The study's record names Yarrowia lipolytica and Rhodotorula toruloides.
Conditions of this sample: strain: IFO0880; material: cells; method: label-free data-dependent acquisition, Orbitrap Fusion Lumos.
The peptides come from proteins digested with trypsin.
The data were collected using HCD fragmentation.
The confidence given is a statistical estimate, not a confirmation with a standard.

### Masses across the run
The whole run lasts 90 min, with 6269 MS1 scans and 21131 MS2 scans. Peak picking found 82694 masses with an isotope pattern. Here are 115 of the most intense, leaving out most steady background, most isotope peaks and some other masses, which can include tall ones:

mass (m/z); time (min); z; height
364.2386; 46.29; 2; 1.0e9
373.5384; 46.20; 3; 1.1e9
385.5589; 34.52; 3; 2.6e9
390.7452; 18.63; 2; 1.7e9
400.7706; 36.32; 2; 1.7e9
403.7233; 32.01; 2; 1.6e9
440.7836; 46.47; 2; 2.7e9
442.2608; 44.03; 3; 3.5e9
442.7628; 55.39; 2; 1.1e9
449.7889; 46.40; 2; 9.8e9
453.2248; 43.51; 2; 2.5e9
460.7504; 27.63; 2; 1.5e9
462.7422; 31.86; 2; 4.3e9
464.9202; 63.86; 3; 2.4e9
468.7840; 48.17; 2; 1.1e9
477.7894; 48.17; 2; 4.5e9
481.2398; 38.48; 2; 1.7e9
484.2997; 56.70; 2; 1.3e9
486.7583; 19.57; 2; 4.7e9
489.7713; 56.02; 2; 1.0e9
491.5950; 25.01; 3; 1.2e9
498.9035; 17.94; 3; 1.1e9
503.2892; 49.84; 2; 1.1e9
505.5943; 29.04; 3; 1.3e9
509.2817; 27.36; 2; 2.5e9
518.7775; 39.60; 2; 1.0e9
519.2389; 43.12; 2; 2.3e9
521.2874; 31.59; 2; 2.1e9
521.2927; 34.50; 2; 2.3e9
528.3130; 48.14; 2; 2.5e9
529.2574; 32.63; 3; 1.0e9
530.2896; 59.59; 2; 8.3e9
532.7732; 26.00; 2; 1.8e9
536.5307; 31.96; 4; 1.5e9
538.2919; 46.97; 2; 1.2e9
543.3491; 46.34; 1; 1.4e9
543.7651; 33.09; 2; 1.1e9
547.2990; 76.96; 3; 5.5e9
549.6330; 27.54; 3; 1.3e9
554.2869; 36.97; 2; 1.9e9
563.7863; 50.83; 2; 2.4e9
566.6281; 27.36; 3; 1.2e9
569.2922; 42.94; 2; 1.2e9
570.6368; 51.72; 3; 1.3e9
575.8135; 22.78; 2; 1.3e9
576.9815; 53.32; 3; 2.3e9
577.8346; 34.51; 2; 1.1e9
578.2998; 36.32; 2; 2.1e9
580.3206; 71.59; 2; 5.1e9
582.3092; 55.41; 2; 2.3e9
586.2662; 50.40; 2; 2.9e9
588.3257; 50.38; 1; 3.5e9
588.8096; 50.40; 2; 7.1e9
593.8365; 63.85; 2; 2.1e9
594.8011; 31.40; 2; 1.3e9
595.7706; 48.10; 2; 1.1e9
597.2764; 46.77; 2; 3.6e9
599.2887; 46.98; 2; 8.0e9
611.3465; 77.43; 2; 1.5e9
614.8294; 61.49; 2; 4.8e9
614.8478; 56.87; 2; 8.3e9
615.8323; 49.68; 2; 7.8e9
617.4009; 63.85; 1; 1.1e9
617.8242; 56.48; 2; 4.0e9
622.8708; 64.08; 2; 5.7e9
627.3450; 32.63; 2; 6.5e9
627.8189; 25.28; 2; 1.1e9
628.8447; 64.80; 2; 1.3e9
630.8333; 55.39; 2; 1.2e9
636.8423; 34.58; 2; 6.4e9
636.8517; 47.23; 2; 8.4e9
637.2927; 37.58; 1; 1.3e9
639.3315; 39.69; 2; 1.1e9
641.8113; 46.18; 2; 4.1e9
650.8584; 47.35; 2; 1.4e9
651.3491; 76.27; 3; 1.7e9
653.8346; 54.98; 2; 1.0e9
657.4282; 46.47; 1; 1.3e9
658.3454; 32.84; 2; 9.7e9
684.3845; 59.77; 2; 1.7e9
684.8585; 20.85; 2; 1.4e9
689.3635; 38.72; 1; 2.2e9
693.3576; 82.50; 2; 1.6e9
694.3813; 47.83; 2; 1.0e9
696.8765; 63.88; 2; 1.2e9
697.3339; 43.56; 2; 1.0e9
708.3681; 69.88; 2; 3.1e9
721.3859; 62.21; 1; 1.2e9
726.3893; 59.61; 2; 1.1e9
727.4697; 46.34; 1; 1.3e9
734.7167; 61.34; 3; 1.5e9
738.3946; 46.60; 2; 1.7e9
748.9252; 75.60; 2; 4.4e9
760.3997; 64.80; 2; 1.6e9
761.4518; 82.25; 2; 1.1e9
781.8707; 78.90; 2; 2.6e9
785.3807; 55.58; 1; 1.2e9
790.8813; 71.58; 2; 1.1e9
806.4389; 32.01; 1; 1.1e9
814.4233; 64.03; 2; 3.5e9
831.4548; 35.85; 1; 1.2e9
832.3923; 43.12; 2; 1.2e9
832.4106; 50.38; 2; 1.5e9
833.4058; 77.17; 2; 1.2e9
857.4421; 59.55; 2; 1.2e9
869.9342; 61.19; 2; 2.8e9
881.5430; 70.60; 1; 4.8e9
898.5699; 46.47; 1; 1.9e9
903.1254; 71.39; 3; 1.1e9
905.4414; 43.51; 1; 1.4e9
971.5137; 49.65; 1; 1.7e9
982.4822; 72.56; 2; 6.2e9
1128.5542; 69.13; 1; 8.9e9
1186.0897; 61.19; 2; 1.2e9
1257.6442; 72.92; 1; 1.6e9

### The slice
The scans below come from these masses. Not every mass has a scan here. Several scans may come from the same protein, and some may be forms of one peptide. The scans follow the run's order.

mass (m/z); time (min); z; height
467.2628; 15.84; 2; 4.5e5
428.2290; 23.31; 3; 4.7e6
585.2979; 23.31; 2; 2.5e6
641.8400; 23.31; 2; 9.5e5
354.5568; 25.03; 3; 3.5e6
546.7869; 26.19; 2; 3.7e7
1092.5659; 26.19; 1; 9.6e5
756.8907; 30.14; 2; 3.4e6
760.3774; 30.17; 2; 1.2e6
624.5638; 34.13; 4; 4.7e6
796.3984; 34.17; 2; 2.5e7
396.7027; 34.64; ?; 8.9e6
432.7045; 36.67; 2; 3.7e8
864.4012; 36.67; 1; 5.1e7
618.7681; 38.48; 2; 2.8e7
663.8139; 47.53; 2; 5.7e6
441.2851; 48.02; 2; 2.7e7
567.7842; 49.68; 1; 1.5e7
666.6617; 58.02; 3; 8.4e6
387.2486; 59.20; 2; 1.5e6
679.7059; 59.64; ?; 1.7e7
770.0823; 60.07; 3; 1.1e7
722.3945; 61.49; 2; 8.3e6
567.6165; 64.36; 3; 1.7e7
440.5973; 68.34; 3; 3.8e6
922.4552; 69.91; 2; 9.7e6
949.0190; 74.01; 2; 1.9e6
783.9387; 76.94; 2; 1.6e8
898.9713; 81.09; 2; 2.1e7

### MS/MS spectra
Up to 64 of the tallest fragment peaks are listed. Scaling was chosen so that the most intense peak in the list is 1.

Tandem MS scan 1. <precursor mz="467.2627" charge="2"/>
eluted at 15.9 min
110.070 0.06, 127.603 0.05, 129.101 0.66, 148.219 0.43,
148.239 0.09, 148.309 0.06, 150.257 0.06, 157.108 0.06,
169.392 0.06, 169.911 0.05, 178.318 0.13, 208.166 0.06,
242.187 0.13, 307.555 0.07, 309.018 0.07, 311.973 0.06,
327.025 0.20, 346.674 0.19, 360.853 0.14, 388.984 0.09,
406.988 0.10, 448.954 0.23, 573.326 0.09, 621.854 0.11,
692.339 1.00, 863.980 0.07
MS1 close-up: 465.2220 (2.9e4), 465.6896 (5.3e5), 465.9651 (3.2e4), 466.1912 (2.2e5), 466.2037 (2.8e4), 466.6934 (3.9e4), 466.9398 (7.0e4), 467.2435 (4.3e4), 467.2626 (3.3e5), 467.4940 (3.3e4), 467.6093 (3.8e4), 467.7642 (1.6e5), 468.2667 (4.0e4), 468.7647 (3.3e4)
Marked peaks: no assignments
Suggested sequence: no peptide assigned

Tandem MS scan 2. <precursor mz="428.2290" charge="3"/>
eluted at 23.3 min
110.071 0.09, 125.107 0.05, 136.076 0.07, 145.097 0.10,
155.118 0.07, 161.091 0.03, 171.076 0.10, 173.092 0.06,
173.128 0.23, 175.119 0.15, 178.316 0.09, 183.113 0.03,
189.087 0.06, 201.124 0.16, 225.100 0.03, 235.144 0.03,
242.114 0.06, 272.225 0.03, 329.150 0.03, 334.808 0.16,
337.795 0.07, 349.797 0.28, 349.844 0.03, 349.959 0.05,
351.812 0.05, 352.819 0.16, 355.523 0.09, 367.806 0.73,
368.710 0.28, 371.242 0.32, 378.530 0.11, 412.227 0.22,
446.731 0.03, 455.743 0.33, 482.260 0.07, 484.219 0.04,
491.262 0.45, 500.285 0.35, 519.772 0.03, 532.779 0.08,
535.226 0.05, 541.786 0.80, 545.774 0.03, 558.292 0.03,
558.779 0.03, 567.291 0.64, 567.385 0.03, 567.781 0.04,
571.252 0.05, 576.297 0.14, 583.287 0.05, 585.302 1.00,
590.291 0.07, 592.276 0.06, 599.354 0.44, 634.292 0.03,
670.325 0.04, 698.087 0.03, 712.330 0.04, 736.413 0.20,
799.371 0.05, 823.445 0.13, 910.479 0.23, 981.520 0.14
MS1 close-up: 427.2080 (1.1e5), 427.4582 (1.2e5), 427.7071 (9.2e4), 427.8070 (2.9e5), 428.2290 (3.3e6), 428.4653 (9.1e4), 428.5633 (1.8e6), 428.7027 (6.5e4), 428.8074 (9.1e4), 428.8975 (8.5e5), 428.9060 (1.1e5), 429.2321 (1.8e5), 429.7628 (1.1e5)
Marked peaks:
- y1, 175.12
- y3, 371.24
- y4, 500.29
- y5, 599.35
- y6, 736.41
- y6^2, 368.71
- y7, 823.45
- y7^2, 412.23
- y8, 910.48
- y8^2, 455.74
- y9, 981.52
- y9^2, 491.26
- y10^2, 541.79
- y11^2, 585.30
- b2, 201.12
- y9-H2O^2, 482.26
- y10-H2O^2, 532.78
- y11-H2O^2, 576.30
- b2-H2O, 183.11
- a2, 173.13
- int(TA-CO), 145.10
- int(ST-CO), 161.09
- int(ST-H2O), 171.08
- int(TA), 173.09
- int(ST), 189.09
- int(SH), 225.10
- imm. H, 110.07
Suggested sequence: LSTASSHVEPVR (0.99)

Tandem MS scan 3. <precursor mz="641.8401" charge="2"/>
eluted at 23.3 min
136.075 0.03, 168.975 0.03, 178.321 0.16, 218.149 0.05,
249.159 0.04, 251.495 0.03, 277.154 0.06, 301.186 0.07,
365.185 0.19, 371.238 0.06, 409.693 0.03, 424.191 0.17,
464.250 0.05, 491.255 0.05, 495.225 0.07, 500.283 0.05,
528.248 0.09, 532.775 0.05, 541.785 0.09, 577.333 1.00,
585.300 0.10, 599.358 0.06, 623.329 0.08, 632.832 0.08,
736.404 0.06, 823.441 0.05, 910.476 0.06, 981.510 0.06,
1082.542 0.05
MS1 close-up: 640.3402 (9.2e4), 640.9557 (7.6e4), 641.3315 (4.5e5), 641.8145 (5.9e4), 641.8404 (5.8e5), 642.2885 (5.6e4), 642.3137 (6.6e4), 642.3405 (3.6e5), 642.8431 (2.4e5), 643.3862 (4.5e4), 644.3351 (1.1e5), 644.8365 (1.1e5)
The same neutral mass as scan 2, at another charge and at about the same time. The peaks in common include scan 2's y5, y6, y7, y8, y9, y9^2, y10^2 and y11^2.
Marked peaks:
- y3, 371.24
- y4, 500.28
- y5, 599.36
- y6, 736.40
- y7, 823.44
- y8, 910.48
- y9, 981.51
- y9^2, 491.26
- y10, 1082.54
- y10^2, 541.79
- y11^2, 585.30
- y10-H2O^2, 532.78
- prec-H2O^2, 632.83
Suggested sequence: LSTASSHVEPVR (0.99)

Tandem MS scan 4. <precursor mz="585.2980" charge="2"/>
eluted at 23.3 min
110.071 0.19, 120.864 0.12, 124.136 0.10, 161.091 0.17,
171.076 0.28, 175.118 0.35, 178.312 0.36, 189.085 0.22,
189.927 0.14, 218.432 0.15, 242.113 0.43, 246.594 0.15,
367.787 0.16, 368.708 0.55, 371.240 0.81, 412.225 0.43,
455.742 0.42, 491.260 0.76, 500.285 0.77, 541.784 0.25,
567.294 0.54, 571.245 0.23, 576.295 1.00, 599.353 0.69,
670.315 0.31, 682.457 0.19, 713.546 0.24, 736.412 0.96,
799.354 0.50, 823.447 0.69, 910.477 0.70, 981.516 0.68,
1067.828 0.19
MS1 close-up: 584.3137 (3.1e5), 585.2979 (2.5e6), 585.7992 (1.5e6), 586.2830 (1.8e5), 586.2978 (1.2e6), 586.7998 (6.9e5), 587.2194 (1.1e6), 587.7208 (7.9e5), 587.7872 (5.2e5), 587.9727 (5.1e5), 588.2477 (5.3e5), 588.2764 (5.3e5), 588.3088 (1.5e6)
Relative to scan 2, the neutral mass is about 113.08 Da lighter. The two peak together, so the shorter may have broken off the longer in the ion source. Shared peaks include scan 2's y6^2, y7, y7^2, y8, y8^2, y9, y9^2 and y10^2.
Marked peaks:
- y1, 175.12
- y3, 371.24
- y4, 500.29
- y5, 599.35
- y6, 736.41
- y6^2, 368.71
- y7, 823.45
- y7^2, 412.23
- y8, 910.48
- y8^2, 455.74
- y9, 981.52
- y9^2, 491.26
- y10^2, 541.78
- b2, 189.09
- b6, 571.25
- b7, 670.32
- b8, 799.35
- b2-H2O, 171.08
- b3-H2O, 242.11
- a2, 161.09
- prec-H2O^2, 576.30
- imm. H, 110.07
Suggested sequence: STASSHVEPVR (0.99)

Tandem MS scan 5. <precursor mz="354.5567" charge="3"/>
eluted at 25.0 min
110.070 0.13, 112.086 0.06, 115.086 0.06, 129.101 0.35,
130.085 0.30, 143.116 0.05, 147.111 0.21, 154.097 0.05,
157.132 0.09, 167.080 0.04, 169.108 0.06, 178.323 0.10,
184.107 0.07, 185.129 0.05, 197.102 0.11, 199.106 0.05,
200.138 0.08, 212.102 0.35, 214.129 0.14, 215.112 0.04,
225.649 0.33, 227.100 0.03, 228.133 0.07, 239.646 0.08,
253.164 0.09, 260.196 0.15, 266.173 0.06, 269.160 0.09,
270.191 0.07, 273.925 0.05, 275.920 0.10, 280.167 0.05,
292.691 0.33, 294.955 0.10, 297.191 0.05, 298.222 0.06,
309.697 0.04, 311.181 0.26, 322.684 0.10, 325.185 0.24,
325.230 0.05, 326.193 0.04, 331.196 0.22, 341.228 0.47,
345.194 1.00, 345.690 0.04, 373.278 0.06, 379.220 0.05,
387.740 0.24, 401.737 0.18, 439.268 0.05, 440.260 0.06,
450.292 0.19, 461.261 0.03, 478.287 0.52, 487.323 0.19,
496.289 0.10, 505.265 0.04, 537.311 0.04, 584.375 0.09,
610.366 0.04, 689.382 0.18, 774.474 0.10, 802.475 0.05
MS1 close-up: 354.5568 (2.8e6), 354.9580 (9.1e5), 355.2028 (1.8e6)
Marked peaks:
- y1, 147.11
- y2, 260.20
- y3, 373.28
- y4, 487.32
- y5, 584.38
- y5^2, 292.69
- y7^2, 439.27
- b2, 185.13
- b3, 341.23
- b4, 478.29
- b4^2, 239.65
- b6, 689.38
- b6^2, 345.19
- b7^2, 401.74
- y1-H2O, 129.10
- y1-NH3, 130.09
- b4-NH3, 461.26
- a2, 157.13
- a4, 450.29
- int(PN-CO), 184.11
- int(NI-CO), 200.14
- int(PN), 212.10
- int(NI), 228.13
- int(LR), 270.19
- int(PNI), 325.19
- int(RHPN), 505.27
- imm. H, 110.07
- imm. R-NH3, 112.09
Suggested sequence: ALRHPNILK (0.99)

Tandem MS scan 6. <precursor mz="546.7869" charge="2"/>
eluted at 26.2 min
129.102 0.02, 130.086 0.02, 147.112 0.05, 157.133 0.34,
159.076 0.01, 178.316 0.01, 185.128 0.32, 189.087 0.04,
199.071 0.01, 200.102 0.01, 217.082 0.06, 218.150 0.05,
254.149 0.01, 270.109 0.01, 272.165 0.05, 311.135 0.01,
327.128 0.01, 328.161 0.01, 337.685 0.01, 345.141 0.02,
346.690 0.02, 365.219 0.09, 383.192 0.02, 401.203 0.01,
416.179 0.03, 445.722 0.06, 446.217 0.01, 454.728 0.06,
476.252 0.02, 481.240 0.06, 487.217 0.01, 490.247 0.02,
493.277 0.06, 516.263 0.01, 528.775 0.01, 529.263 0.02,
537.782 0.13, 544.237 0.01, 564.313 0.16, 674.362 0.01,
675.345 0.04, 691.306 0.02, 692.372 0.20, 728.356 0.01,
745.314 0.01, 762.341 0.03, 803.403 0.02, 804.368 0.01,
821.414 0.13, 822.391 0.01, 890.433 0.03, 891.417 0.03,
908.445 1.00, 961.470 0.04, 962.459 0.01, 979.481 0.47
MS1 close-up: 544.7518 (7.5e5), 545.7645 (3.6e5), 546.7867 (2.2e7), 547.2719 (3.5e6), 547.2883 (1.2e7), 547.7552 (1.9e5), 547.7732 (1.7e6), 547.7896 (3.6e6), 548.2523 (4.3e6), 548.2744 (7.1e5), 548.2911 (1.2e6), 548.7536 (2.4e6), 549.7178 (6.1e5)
Marked peaks:
- y1, 147.11
- y2, 218.15
- y3, 365.22
- y4, 493.28
- y5, 564.31
- y6, 692.37
- y6^2, 346.69
- y7, 821.41
- y8, 908.45
- y8^2, 454.73
- y9, 979.48
- y9^2, 490.25
- b2, 185.13
- b4, 401.20
- b5, 529.26
- b7, 728.36
- y1-H2O, 129.10
- y1-NH3, 130.09
- y4-NH3, 476.25
- y6-NH3, 675.35
- y7-H2O, 803.40
- y8-H2O, 890.43
- y8-NH3, 891.42
- y8-H2O^2, 445.72
- y8-NH3^2, 446.22
- y9-H2O, 961.47
- y9-NH3, 962.46
- y9-H2O^2, 481.24
- b3-H2O, 254.15
- b4-H2O, 383.19
- a2, 157.13
- prec-H2O^2, 537.78
- int(AS), 159.08
- int(SE-CO), 189.09
- int(SE-H2O), 199.07
- int(QA), 200.10
- int(SE), 217.08
- int(SEQ-H2O), 327.13
- int(QAQ), 328.16
- int(SEQ), 345.14
- int(ASEQ), 416.18
Suggested sequence: IASEQAQFAK (0.99)

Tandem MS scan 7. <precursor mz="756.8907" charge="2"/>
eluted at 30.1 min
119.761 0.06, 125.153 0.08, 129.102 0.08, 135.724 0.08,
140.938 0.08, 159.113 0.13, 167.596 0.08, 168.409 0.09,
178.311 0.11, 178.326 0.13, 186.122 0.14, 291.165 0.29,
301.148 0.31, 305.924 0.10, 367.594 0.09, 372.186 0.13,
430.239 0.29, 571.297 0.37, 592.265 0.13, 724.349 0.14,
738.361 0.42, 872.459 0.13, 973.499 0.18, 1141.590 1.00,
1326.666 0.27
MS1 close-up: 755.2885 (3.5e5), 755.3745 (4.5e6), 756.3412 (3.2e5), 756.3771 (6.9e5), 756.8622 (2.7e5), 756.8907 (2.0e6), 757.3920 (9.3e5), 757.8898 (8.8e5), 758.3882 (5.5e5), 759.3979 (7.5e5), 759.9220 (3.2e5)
Marked peaks:
- y4, 430.24
- y9, 872.46
- y10, 973.50
- y12, 1141.59
- y12^2, 571.30
- y14, 1326.67
- b3, 301.15
- b4, 372.19
- a2, 159.11
Suggested sequence: SVNAPATNGATVPASR (0.90)

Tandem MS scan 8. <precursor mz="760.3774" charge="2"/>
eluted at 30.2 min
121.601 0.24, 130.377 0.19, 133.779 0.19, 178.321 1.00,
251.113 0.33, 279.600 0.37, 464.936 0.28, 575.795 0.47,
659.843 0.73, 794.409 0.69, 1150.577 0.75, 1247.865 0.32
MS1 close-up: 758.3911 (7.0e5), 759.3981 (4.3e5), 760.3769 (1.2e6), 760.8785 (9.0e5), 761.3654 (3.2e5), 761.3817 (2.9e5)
Marked peaks:
- y8, 794.41
- y12, 1150.58
- y12^2, 575.80
- y14^2, 659.84
Suggested sequence: NSPAPSATPSPPGSPR (0.60); alternatively none of these (0.40)

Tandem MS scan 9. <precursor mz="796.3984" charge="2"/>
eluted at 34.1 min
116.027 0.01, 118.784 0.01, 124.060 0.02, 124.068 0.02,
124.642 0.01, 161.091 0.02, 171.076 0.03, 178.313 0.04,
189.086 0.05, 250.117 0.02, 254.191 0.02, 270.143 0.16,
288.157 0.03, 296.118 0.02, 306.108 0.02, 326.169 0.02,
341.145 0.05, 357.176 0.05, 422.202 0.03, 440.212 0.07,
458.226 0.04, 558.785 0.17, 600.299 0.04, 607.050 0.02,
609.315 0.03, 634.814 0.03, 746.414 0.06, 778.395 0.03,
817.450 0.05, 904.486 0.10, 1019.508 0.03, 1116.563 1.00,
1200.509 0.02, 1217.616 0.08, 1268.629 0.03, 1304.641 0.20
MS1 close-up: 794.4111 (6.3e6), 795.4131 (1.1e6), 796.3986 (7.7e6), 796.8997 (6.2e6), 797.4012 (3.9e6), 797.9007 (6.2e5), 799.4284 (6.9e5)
Marked peaks:
- y7, 746.41
- y8, 817.45
- y9, 904.49
- y10, 1019.51
- y11, 1116.56
- y11^2, 558.79
- y12, 1217.62
- y12^2, 609.32
- y13, 1304.64
- b2, 189.09
- b3, 288.16
- y12-H2O^2, 600.30
- b2-H2O, 171.08
- b3-H2O, 270.14
- b4-H2O, 357.18
- b5-H2O, 458.23
- a2, 161.09
Suggested sequence: STVSTPDSASQATLAR (0.99)

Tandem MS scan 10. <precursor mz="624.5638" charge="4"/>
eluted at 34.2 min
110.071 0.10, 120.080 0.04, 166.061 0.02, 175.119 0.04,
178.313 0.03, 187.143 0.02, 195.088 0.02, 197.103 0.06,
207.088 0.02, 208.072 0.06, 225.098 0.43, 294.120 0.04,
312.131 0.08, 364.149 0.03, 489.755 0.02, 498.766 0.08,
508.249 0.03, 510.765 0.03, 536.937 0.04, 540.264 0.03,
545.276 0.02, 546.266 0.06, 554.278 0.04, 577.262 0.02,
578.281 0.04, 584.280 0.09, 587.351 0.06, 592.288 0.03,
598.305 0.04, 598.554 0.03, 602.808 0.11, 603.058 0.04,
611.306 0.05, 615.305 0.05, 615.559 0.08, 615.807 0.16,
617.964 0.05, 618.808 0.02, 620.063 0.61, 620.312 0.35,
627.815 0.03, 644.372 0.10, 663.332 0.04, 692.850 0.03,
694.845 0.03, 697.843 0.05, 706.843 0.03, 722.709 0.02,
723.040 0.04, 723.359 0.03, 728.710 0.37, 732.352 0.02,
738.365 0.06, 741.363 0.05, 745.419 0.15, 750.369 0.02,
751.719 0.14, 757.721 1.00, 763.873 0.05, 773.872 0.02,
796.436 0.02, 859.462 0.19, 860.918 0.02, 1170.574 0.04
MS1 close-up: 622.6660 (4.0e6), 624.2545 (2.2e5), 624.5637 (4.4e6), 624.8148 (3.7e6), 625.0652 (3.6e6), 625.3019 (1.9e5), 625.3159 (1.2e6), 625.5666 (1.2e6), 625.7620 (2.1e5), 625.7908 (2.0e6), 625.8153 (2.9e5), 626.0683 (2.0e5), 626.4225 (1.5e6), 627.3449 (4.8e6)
Marked peaks:
- y1, 175.12
- y5, 587.35
- y6, 644.37
- y7, 745.42
- y8, 859.46
- y9^2, 498.77
- y11, 1170.57
- y13^2, 694.85
- y14^2, 738.37
- y16^3, 545.28
- y17^2, 860.92
- y21^3, 728.71
- y22^3, 757.72
- y23^4, 602.81
- b2, 225.10
- b3, 312.13
- b10^2, 510.77
- b11^2, 554.28
- b12^2, 627.82
- b13^2, 663.33
- b14^2, 706.84
- b15^2, 750.37
- b16^3, 546.27
- b17^3, 584.28
- b18^3, 617.96
- y9-H2O^2, 489.76
- b2-H2O, 207.09
- b3-H2O, 294.12
- b12-H2O^2, 618.81
- b14-H2O^2, 697.84
- b15-H2O^2, 741.36
- a2, 197.10
- prec-H2O^4, 620.06
- prec-NH3^4, 620.31
- imm. H, 110.07
- imm. F, 120.08
- y23^4 isotope, 603.06
Suggested sequence: SHSPRPLSSASFASSHNTGPTITR (0.99)

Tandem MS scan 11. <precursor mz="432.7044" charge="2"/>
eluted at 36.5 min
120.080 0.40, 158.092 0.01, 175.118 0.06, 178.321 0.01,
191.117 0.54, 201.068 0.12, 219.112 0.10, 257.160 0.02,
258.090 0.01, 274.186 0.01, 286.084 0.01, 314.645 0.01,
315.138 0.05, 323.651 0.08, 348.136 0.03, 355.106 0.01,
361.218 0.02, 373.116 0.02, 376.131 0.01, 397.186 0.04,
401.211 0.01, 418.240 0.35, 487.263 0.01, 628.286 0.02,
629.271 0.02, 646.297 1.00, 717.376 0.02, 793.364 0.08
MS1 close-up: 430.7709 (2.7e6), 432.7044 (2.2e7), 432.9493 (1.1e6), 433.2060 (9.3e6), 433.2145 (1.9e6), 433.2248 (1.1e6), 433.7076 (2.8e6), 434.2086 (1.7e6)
Marked peaks:
- y1, 175.12
- y2, 274.19
- y3, 361.22
- y4, 418.24
- y5, 646.30
- y5^2, 323.65
- y6, 793.36
- y6^2, 397.19
- b2, 219.11
- y1-NH3, 158.09
- y2-NH3, 257.16
- y4-NH3, 401.21
- y5-H2O, 628.29
- y5-NH3, 629.27
- y5-H2O^2, 314.65
- y5-NH3^2, 315.14
- a2, 191.12
- int(C(+125.05)G-CO), 258.09
- int(C(+125.05)G), 286.08
- int(FC(+125.05)-CO), 348.14
- int(C(+125.05)GS-H2O), 355.11
- int(C(+125.05)GS), 373.12
- int(FC(+125.05)), 376.13
- imm. F, 120.08
Suggested sequence: AFC(+125.05)GSVR (0.99)

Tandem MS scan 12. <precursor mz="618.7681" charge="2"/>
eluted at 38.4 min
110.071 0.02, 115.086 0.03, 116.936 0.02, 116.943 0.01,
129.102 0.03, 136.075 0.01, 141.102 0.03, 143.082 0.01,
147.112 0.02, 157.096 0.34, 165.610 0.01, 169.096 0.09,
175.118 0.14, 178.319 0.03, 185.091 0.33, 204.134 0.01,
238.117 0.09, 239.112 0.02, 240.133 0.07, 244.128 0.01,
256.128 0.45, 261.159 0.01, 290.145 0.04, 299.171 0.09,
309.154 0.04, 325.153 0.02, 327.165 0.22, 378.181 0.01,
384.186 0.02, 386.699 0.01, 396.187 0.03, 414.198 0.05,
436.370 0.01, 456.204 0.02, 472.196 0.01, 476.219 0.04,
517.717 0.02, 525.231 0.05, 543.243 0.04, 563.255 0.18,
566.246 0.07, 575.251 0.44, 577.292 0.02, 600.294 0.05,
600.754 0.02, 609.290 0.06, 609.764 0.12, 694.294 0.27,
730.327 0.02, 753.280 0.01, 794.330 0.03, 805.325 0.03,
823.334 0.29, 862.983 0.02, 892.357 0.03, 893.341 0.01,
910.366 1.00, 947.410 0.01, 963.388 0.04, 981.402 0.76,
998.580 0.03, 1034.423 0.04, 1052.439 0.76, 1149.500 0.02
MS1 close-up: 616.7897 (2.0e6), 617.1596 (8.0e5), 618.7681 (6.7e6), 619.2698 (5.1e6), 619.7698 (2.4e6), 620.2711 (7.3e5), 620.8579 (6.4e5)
Marked peaks:
- y1, 175.12
- y2, 290.15
- y3, 476.22
- y4, 563.26
- y5, 694.29
- y6, 823.33
- y7, 910.37
- y8, 981.40
- y9, 1052.44
- y10, 1149.50
- y10^2, 575.25
- b2, 185.09
- b3, 256.13
- b4, 327.17
- b5, 414.20
- b6, 543.24
- y6-H2O, 805.33
- y7-H2O, 892.36
- y7-NH3, 893.34
- y8-H2O, 963.39
- y9-H2O, 1034.42
- y9-H2O^2, 517.72
- y10-H2O^2, 566.25
- b3-H2O, 238.12
- b4-H2O, 309.15
- b5-H2O, 396.19
- b6-H2O, 525.23
- a2, 157.10
- a4, 299.17
- prec-H2O^2, 609.76
- int(AA-CO), 115.09
- int(PA-CO), 141.10
- int(AA), 143.08
- int(PA), 169.10
- int(PAA), 240.13
- int(PAASE), 456.20
Suggested sequence: SPAASEMSWDR (0.99)

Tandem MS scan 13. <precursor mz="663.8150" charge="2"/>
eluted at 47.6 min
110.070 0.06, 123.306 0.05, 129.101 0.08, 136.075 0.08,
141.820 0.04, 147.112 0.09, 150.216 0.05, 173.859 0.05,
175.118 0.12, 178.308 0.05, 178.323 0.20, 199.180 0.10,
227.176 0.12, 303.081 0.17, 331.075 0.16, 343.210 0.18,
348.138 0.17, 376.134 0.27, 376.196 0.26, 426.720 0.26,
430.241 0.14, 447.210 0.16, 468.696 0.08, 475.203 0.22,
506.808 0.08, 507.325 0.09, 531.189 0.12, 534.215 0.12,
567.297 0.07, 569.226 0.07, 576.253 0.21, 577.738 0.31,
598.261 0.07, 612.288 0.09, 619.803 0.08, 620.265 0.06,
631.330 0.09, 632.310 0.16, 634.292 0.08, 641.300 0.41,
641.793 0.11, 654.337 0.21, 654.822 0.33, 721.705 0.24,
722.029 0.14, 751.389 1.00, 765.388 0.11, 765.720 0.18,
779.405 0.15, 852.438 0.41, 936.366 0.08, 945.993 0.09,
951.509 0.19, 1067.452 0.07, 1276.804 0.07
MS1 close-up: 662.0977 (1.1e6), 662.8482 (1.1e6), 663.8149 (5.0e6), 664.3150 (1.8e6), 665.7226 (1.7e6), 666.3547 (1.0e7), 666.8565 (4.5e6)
Marked peaks:
- y1, 175.12
- y3, 343.21
- y4, 430.24
- y5, 567.30
- y6, 654.34
- y7, 751.39
- y7^2, 376.20
- y8, 852.44
- y8^2, 426.72
- y9, 951.51
- b2, 376.13
- b3, 475.20
- b4, 576.25
- a2, 348.14
- a3, 447.21
- prec-H2O^2, 654.82
- imm. H, 110.07
Suggested sequence: C(+125.05)FVTPSHSPAR (0.99)

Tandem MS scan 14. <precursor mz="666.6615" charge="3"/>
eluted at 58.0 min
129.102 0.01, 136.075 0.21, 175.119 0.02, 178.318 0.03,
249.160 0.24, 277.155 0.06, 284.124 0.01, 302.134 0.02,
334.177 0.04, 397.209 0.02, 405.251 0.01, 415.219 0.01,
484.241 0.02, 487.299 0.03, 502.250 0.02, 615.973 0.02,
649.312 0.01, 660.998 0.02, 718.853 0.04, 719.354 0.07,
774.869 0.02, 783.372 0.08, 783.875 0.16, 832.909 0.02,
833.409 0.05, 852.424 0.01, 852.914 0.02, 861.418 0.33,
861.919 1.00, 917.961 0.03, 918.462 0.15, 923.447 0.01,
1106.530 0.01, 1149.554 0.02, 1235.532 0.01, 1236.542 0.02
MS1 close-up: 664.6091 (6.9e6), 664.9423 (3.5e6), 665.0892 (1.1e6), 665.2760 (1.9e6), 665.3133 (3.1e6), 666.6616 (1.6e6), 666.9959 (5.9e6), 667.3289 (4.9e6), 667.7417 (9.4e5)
Marked peaks:
- y1, 175.12
- y4, 487.30
- y7, 852.42
- y10, 1149.55
- y12^2, 718.85
- y13^2, 783.37
- y14^2, 832.91
- y15^2, 861.42
- y16^2, 917.96
- b2, 277.16
- b3, 334.18
- a2, 249.16
- imm. Y, 136.08
- y12^2 isotope, 719.35
Suggested sequence: YLGVEMRPAESYDQLAR (0.99)

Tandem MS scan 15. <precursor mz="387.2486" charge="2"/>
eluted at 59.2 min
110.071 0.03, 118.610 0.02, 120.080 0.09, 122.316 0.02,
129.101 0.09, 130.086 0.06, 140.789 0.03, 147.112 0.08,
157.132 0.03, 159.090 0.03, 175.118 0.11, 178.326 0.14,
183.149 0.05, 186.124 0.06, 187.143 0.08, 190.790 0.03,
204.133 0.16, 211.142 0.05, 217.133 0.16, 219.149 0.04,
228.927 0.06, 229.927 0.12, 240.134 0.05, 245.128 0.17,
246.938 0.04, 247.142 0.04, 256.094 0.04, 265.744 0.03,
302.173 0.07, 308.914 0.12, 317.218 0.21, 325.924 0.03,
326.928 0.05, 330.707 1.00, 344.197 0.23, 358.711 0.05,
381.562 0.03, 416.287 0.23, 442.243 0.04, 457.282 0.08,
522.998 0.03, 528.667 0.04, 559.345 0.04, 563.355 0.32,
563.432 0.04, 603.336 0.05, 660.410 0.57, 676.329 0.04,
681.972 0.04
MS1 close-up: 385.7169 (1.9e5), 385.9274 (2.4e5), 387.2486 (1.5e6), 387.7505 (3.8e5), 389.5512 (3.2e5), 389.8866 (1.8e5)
Marked peaks:
- y1, 147.11
- y2, 204.13
- y3, 317.22
- y4, 416.29
- y5, 563.36
- y6, 660.41
- y6^2, 330.71
- b2, 211.14
- b4, 457.28
- y1-H2O, 129.10
- y1-NH3, 130.09
- y2-H2O, 186.12
- a2, 183.15
- int(PF-CO), 217.13
- int(PF), 245.13
- int(PFV), 344.20
- imm. F, 120.08
Suggested sequence: IPFVLGK (0.95)

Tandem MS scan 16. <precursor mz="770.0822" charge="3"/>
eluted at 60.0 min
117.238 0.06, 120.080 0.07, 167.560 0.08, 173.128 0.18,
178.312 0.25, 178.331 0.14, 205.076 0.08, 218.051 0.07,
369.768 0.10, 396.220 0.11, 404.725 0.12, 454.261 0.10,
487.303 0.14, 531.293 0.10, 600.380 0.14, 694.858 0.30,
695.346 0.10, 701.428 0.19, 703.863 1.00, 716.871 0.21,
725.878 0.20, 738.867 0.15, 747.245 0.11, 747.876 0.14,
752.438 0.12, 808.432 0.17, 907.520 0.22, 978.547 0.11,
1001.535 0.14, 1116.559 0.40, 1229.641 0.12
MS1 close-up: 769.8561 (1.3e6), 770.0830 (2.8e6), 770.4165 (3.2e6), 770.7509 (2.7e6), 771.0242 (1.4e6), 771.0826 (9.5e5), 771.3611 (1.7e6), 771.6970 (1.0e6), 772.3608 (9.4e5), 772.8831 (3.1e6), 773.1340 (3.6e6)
Marked peaks:
- y4, 487.30
- y5, 600.38
- y6, 701.43
- y9, 1001.54
- y10, 1116.56
- y11, 1229.64
- b8, 808.43
- b8^2, 404.73
- b9, 907.52
- b9^2, 454.26
- b10, 978.55
- b11-H2O^2, 531.29
Suggested sequence: IRGPQGQAVATLDDNATLAQLR (0.90)

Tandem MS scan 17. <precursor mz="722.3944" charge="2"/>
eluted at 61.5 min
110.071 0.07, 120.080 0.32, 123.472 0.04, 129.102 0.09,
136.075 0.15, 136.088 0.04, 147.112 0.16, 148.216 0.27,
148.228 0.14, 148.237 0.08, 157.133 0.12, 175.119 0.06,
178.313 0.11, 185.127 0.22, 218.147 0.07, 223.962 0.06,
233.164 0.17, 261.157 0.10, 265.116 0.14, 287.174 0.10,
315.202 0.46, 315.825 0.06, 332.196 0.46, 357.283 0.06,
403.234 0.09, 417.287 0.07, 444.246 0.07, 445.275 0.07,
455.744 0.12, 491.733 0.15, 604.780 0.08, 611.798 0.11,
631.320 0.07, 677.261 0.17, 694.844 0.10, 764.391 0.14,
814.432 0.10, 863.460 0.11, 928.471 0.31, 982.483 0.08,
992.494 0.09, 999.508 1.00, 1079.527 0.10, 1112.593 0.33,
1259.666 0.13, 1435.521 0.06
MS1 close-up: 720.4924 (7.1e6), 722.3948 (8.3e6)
Marked peaks:
- y1, 147.11
- y2, 218.15
- y3, 315.20
- y4, 444.25
- y7, 814.43
- y8, 928.47
- y9, 999.51
- y10, 1112.59
- y11, 1259.67
- b2, 185.13
- b3, 332.20
- b4, 445.28
- y1-H2O, 129.10
- y9-NH3, 982.48
- a2, 157.13
- a4, 417.29
- int(FI-CO), 233.16
- int(FI), 261.16
- int(AFIA), 403.23
- imm. F, 120.08
Suggested sequence: LAFIANEQLEPAK (0.99)

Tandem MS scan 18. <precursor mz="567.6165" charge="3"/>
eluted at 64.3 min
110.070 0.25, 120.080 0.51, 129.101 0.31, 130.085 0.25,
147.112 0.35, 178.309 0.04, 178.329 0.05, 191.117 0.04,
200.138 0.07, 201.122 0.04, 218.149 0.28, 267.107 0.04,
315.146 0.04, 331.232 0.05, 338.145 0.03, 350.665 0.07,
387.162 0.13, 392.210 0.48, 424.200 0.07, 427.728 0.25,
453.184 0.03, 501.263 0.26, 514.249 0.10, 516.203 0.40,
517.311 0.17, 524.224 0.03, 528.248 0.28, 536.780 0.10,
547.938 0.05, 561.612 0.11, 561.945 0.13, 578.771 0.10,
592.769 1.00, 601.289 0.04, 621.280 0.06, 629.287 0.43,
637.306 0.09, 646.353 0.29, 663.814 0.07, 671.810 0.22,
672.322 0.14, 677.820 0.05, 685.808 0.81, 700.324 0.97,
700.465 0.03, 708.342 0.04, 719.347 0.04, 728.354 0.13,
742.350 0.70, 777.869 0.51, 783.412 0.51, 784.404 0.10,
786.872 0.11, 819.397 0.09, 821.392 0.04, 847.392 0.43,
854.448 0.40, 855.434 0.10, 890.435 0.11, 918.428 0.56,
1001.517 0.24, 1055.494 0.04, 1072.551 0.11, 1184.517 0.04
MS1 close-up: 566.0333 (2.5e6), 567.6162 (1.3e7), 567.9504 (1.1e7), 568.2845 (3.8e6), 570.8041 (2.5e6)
Marked peaks:
- y1, 147.11
- y2, 218.15
- y3, 331.23
- y4, 517.31
- y5, 646.35
- y6, 783.41
- y6^2, 392.21
- y7, 854.45
- y7^2, 427.73
- y8, 1001.52
- y8^2, 501.26
- y9, 1072.55
- y9^2, 536.78
- b3, 387.16
- b4, 516.20
- b5, 629.29
- b5^2, 315.15
- b6, 700.32
- b6^2, 350.67
- b7, 847.39
- b7^2, 424.20
- b8, 918.43
- b9, 1055.49
- b9^2, 528.25
- b10^2, 592.77
- b11^2, 685.81
- b12^2, 742.35
- b13^2, 777.87
- y1-H2O, 129.10
- y1-NH3, 130.09
- y2-H2O, 200.14
- y2-NH3, 201.12
- a5, 601.29
- a7, 819.40
- a8, 890.44
- prec-H2O^3, 561.61
- prec-NH3^3, 561.95
- int(HE), 267.11
- int(AHE), 338.15
- int(HEW), 453.18
- int(AHEW), 524.22
- imm. H, 110.07
- imm. F, 120.08
Suggested sequence: RDDELAFAHEWLAK (0.99)

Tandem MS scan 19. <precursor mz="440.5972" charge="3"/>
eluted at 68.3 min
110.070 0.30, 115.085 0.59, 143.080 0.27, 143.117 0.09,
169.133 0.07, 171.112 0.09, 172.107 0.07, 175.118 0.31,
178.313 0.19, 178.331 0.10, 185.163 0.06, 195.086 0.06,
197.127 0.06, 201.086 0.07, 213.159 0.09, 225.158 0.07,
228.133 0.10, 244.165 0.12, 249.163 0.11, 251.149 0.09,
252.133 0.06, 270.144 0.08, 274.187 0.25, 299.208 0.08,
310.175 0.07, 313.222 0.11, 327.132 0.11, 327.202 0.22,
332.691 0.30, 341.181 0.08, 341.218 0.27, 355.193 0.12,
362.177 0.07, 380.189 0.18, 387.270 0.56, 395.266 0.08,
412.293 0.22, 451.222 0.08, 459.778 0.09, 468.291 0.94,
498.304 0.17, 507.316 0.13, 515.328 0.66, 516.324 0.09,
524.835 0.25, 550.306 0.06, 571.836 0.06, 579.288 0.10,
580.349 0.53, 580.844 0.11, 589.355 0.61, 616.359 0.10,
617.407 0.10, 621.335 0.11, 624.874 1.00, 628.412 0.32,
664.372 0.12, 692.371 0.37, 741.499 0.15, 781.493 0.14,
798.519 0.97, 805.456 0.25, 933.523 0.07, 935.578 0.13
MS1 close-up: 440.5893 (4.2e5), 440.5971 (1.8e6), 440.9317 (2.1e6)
Marked peaks:
- y1, 175.12
- y2, 274.19
- y3, 387.27
- y4, 515.33
- y5, 628.41
- y6, 741.50
- y7, 798.52
- y8, 935.58
- y8^2, 468.29
- y9^2, 524.84
- y10^2, 589.36
- y11^2, 624.87
- b2, 143.08
- b6, 579.29
- b7, 692.37
- b8, 805.46
- y4-NH3, 498.30
- y7-NH3, 781.49
- y8-NH3^2, 459.78
- y9-NH3^2, 516.32
- y10-H2O^2, 580.35
- y10-NH3^2, 580.84
- y11-NH3^2, 616.36
- a2, 115.09
- a7, 664.37
- int(GL-CO), 143.12
- int(GL), 171.11
- int(LV-CO), 185.16
- int(HG), 195.09
- int(AE), 201.09
- int(LV), 213.16
- int(LH), 251.15
- int(QLV), 341.22
- int(ELH), 380.19
- imm. H, 110.07
Suggested sequence: AAELHGLLQLVR (0.99)

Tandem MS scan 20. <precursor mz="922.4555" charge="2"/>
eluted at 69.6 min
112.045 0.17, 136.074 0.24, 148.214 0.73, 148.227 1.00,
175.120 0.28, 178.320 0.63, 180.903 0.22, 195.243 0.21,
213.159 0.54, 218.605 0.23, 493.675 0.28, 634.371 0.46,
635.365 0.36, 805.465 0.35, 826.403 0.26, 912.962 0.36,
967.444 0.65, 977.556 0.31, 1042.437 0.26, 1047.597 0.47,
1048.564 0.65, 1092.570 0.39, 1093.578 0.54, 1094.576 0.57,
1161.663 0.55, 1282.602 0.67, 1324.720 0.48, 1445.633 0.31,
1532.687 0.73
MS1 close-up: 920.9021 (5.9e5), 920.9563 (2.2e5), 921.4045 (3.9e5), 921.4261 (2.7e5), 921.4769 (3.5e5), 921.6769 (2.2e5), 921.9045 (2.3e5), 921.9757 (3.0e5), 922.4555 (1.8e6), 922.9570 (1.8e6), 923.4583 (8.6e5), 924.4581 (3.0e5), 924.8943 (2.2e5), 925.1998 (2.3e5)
Marked peaks:
- y1, 175.12
- y9, 967.44
- y12, 1282.60
- y13, 1445.63
- y14, 1532.69
- b2, 213.16
- imm. Y, 136.07
Suggested sequence: VLVSYSDIDGFGESTVR (0.90)

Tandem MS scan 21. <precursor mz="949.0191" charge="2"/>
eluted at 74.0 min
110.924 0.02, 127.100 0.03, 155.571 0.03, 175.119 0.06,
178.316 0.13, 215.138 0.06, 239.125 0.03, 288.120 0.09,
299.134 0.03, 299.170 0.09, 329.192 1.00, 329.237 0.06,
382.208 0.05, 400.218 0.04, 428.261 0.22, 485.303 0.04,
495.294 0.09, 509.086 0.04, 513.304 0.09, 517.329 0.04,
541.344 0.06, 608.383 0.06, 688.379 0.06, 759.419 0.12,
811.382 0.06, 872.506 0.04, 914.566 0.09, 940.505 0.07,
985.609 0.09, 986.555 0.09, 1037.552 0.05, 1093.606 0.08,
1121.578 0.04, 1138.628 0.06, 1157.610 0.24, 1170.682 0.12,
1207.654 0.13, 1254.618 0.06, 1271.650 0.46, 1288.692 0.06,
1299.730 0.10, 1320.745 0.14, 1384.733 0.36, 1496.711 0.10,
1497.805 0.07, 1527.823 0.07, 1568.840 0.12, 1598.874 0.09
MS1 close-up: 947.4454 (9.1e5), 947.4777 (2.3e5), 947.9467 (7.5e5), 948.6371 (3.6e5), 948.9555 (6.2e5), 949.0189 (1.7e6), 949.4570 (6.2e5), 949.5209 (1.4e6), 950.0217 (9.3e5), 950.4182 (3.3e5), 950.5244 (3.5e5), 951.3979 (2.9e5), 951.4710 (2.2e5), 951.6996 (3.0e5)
Marked peaks:
- y1, 175.12
- y3, 329.19
- y4, 428.26
- y5, 541.34
- y6, 688.38
- y7, 759.42
- y8, 872.51
- y11, 1157.61
- y12, 1271.65
- y13, 1384.73
- y14, 1497.81
- y15, 1598.87
- b3, 299.17
- b4, 400.22
- b5, 513.30
- b11, 1138.63
- b15, 1568.84
- y11-CH4SO, 1093.61
- y12-CH4SO, 1207.65
- y12-NH3, 1254.62
- b4-H2O, 382.21
- b5-H2O, 495.29
- b6-H2O, 608.38
- a5, 485.30
- prec-NH3^2, 940.51
- int(TL), 215.14
Suggested sequence: LGQTLLNGNNIAM(+15.99)IVPGR (0.99)

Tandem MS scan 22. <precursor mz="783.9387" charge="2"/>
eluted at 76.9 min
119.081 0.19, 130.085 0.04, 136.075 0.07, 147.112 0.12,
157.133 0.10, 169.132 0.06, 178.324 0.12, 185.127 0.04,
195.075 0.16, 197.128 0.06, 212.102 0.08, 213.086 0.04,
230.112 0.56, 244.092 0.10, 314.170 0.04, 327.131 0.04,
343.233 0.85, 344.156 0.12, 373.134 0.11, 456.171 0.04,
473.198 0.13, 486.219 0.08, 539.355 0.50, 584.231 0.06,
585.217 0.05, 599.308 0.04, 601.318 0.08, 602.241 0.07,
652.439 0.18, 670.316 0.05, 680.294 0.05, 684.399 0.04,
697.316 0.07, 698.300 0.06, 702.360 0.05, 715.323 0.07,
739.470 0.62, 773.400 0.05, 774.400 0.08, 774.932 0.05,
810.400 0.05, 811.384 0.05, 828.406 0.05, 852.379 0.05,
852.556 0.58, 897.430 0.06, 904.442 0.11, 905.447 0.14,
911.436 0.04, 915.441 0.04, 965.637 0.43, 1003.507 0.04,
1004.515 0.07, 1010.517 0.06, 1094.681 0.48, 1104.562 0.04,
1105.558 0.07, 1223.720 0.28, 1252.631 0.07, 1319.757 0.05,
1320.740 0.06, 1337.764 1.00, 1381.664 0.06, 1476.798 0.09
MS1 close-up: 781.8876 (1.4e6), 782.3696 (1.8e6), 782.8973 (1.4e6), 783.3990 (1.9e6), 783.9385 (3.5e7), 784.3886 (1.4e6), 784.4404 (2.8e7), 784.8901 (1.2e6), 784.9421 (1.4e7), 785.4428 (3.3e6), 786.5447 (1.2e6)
Marked peaks:
- y1, 147.11
- y3, 343.23
- y5, 539.36
- y6, 652.44
- y7, 739.47
- y8, 852.56
- y9, 965.64
- y10, 1094.68
- y11, 1223.72
- y12, 1337.76
- b2, 230.11
- b3, 344.16
- b4, 473.20
- b5, 602.24
- b6, 715.32
- b7, 828.41
- b8, 915.44
- y1-NH3, 130.09
- y12-H2O, 1319.76
- y12-NH3, 1320.74
- b2-H2O, 212.10
- b2-NH3, 213.09
- b3-NH3, 327.13
- b4-NH3, 456.17
- b5-H2O, 584.23
- b5-NH3, 585.22
- b6-H2O, 697.32
- b6-NH3, 698.30
- b7-H2O, 810.40
- b7-NH3, 811.38
- b8-H2O, 897.43
- b9-H2O, 1010.52
- prec-H2O^2, 774.93
- int(PV-CO), 169.13
- int(PV), 197.13
- int(NE), 244.09
- int(NEE), 373.13
- int(NEEL), 486.22
Suggested sequence: TQNEELLSLPVPVK (0.99)
Likely co-fragmented peptide: AIEFTVMATPEDLK [z=2] - b2 185.13, b3 314.17, y5 601.32, y6 702.36, y7 773.40, y8 904.44, y9 1003.51, y10 1104.56

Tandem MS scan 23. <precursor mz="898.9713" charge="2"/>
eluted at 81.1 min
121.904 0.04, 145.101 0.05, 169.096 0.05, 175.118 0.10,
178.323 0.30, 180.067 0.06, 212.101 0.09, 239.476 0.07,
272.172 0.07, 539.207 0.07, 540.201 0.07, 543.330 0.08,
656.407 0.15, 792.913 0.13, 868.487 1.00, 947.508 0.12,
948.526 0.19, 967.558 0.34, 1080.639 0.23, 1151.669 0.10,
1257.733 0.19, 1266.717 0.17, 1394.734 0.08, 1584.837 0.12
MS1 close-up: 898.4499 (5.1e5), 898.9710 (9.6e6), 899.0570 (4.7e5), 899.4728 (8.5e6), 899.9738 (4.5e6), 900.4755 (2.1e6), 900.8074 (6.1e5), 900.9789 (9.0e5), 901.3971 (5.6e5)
Marked peaks:
- y1, 175.12
- y2, 272.17
- y5, 543.33
- y6, 656.41
- y8, 868.49
- y9, 967.56
- y10, 1080.64
- y11, 1151.67
- y12, 1266.72
Suggested sequence: SDLSQDALVPDLSALPR (0.99)

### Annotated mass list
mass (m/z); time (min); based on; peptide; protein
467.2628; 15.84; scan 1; unlabelled; -
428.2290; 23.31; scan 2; LSTASSHVEPVR; Proteophosphoglycan ppg4 (A0A0K3C996)
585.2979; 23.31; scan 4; STASSHVEPVR; Proteophosphoglycan ppg4 (A0A0K3C996)
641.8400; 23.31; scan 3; LSTASSHVEPVR; Proteophosphoglycan ppg4 (A0A0K3C996)
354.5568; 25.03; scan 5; ALRHPNILK; Other/SCY1 protein kinase (A0A2T0A6T6)
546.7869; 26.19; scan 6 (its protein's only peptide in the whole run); IASEQAQFAK; Snf7-domain containing protein (A0A2T0A7N5) (rests on one peptide)
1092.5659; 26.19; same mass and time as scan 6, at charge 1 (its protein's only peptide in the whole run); IASEQAQFAK; Snf7-domain containing protein (A0A2T0A7N5) (rests on one peptide)
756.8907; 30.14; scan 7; SVNAPATNGATVPASR; Other/SCY1 protein kinase (A0A2T0A6T6)
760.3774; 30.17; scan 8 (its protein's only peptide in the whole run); NSPAPSATPSPPGSPR (uncertain); BY PROTMAP: gi|472586439|gb|EMS23967.1| GDP/GTP exchange factor Sec2p [Rhodosporidium toruloides NP11] gi|647397472|emb|CDR40493.1| RHTO0S05e04192g1_1 [Rhodosporidium toruloides] (A0A0K3CGD4), if the peptide is right (rests on one peptide)
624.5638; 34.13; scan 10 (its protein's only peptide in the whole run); SHSPRPLSSASFASSHNTGPTITR; Palmitoyltransferase (A0A2S9ZXM3) (rests on one peptide)
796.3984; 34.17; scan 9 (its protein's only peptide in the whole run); STVSTPDSASQATLAR; FGENESH: predicted gene_9.96 protein (A0A0K3CGS1) (rests on one peptide)
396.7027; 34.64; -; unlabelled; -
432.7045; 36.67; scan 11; AFC(+125.05)GSVR; 40S ribosomal protein S21 (A0A061ASF9)
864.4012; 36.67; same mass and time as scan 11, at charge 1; AFC(+125.05)GSVR; 40S ribosomal protein S21 (A0A061ASF9)
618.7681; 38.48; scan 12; SPAASEMSWDR; Proteophosphoglycan 5 (A0A0K3C4D8)
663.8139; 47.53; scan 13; C(+125.05)FVTPSHSPAR; Proteophosphoglycan 5 (A0A0K3C4D8)
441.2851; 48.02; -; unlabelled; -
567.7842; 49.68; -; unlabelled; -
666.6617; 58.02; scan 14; YLGVEMRPAESYDQLAR; Glyoxylate reductase (A0A2S9ZYM4)
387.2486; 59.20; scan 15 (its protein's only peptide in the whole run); IPFVLGK; ATP-dependent DNA helicase II subunit 1 (A0A0K3C5L7) (rests on one peptide)
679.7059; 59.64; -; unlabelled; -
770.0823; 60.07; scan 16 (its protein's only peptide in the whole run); IRGPQGQAVATLDDNATLAQLR; Ubiquitin thioesterase OTU (A0A0K3CL79) (rests on one peptide)
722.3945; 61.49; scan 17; LAFIANEQLEPAK; Proteophosphoglycan 5 (A0A0K3C4D8)
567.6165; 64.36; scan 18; RDDELAFAHEWLAK; Proteophosphoglycan 5 (A0A0K3C4D8)
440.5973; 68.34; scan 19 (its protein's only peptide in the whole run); AAELHGLLQLVR; AP-3 complex subunit delta (A0A061ARN7) (rests on one peptide)
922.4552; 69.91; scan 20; VLVSYSDIDGFGESTVR; purine-nucleoside phosphorylase (A0A2T0A691)
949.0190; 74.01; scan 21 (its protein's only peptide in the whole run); LGQTLLNGNNIAM(+15.99)IVPGR; LSM5 (rests on one peptide)
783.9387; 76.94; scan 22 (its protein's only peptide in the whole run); TQNEELLSLPVPVK; Ubiquitin carboxyl-terminal hydrolase (A0A0K3CHM8) (rests on one peptide)
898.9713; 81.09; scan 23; SDLSQDALVPDLSALPR; purine-nucleoside phosphorylase (A0A2T0A691)

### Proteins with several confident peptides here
- Scans 2, 3 and 4: 2 peptides of Proteophosphoglycan ppg4 (FGENESH: predicted gene_3.596, A0A0K3C996). These scans cover residues 330-341 of its 2018 residues.
- Scans 5 and 7: 2 peptides of Other/SCY1 protein kinase (AAT19DRAFT_15193, A0A2T0A6T6). These scans cover residues 95-103 and 665-680 of its 986 residues.
- Scans 12, 13, 17 and 18: 4 peptides of Proteophosphoglycan 5 (FGENESH: predicted gene_1.325, A0A0K3C4D8). These scans cover residues 97-107, 557-570, 640-652 and 691-701 of its 876 residues.
- Scans 20 and 23: 2 peptides of purine-nucleoside phosphorylase (AAT19DRAFT_16276, A0A2T0A691). These scans cover residues 3-19 and 82-98 of its 414 residues.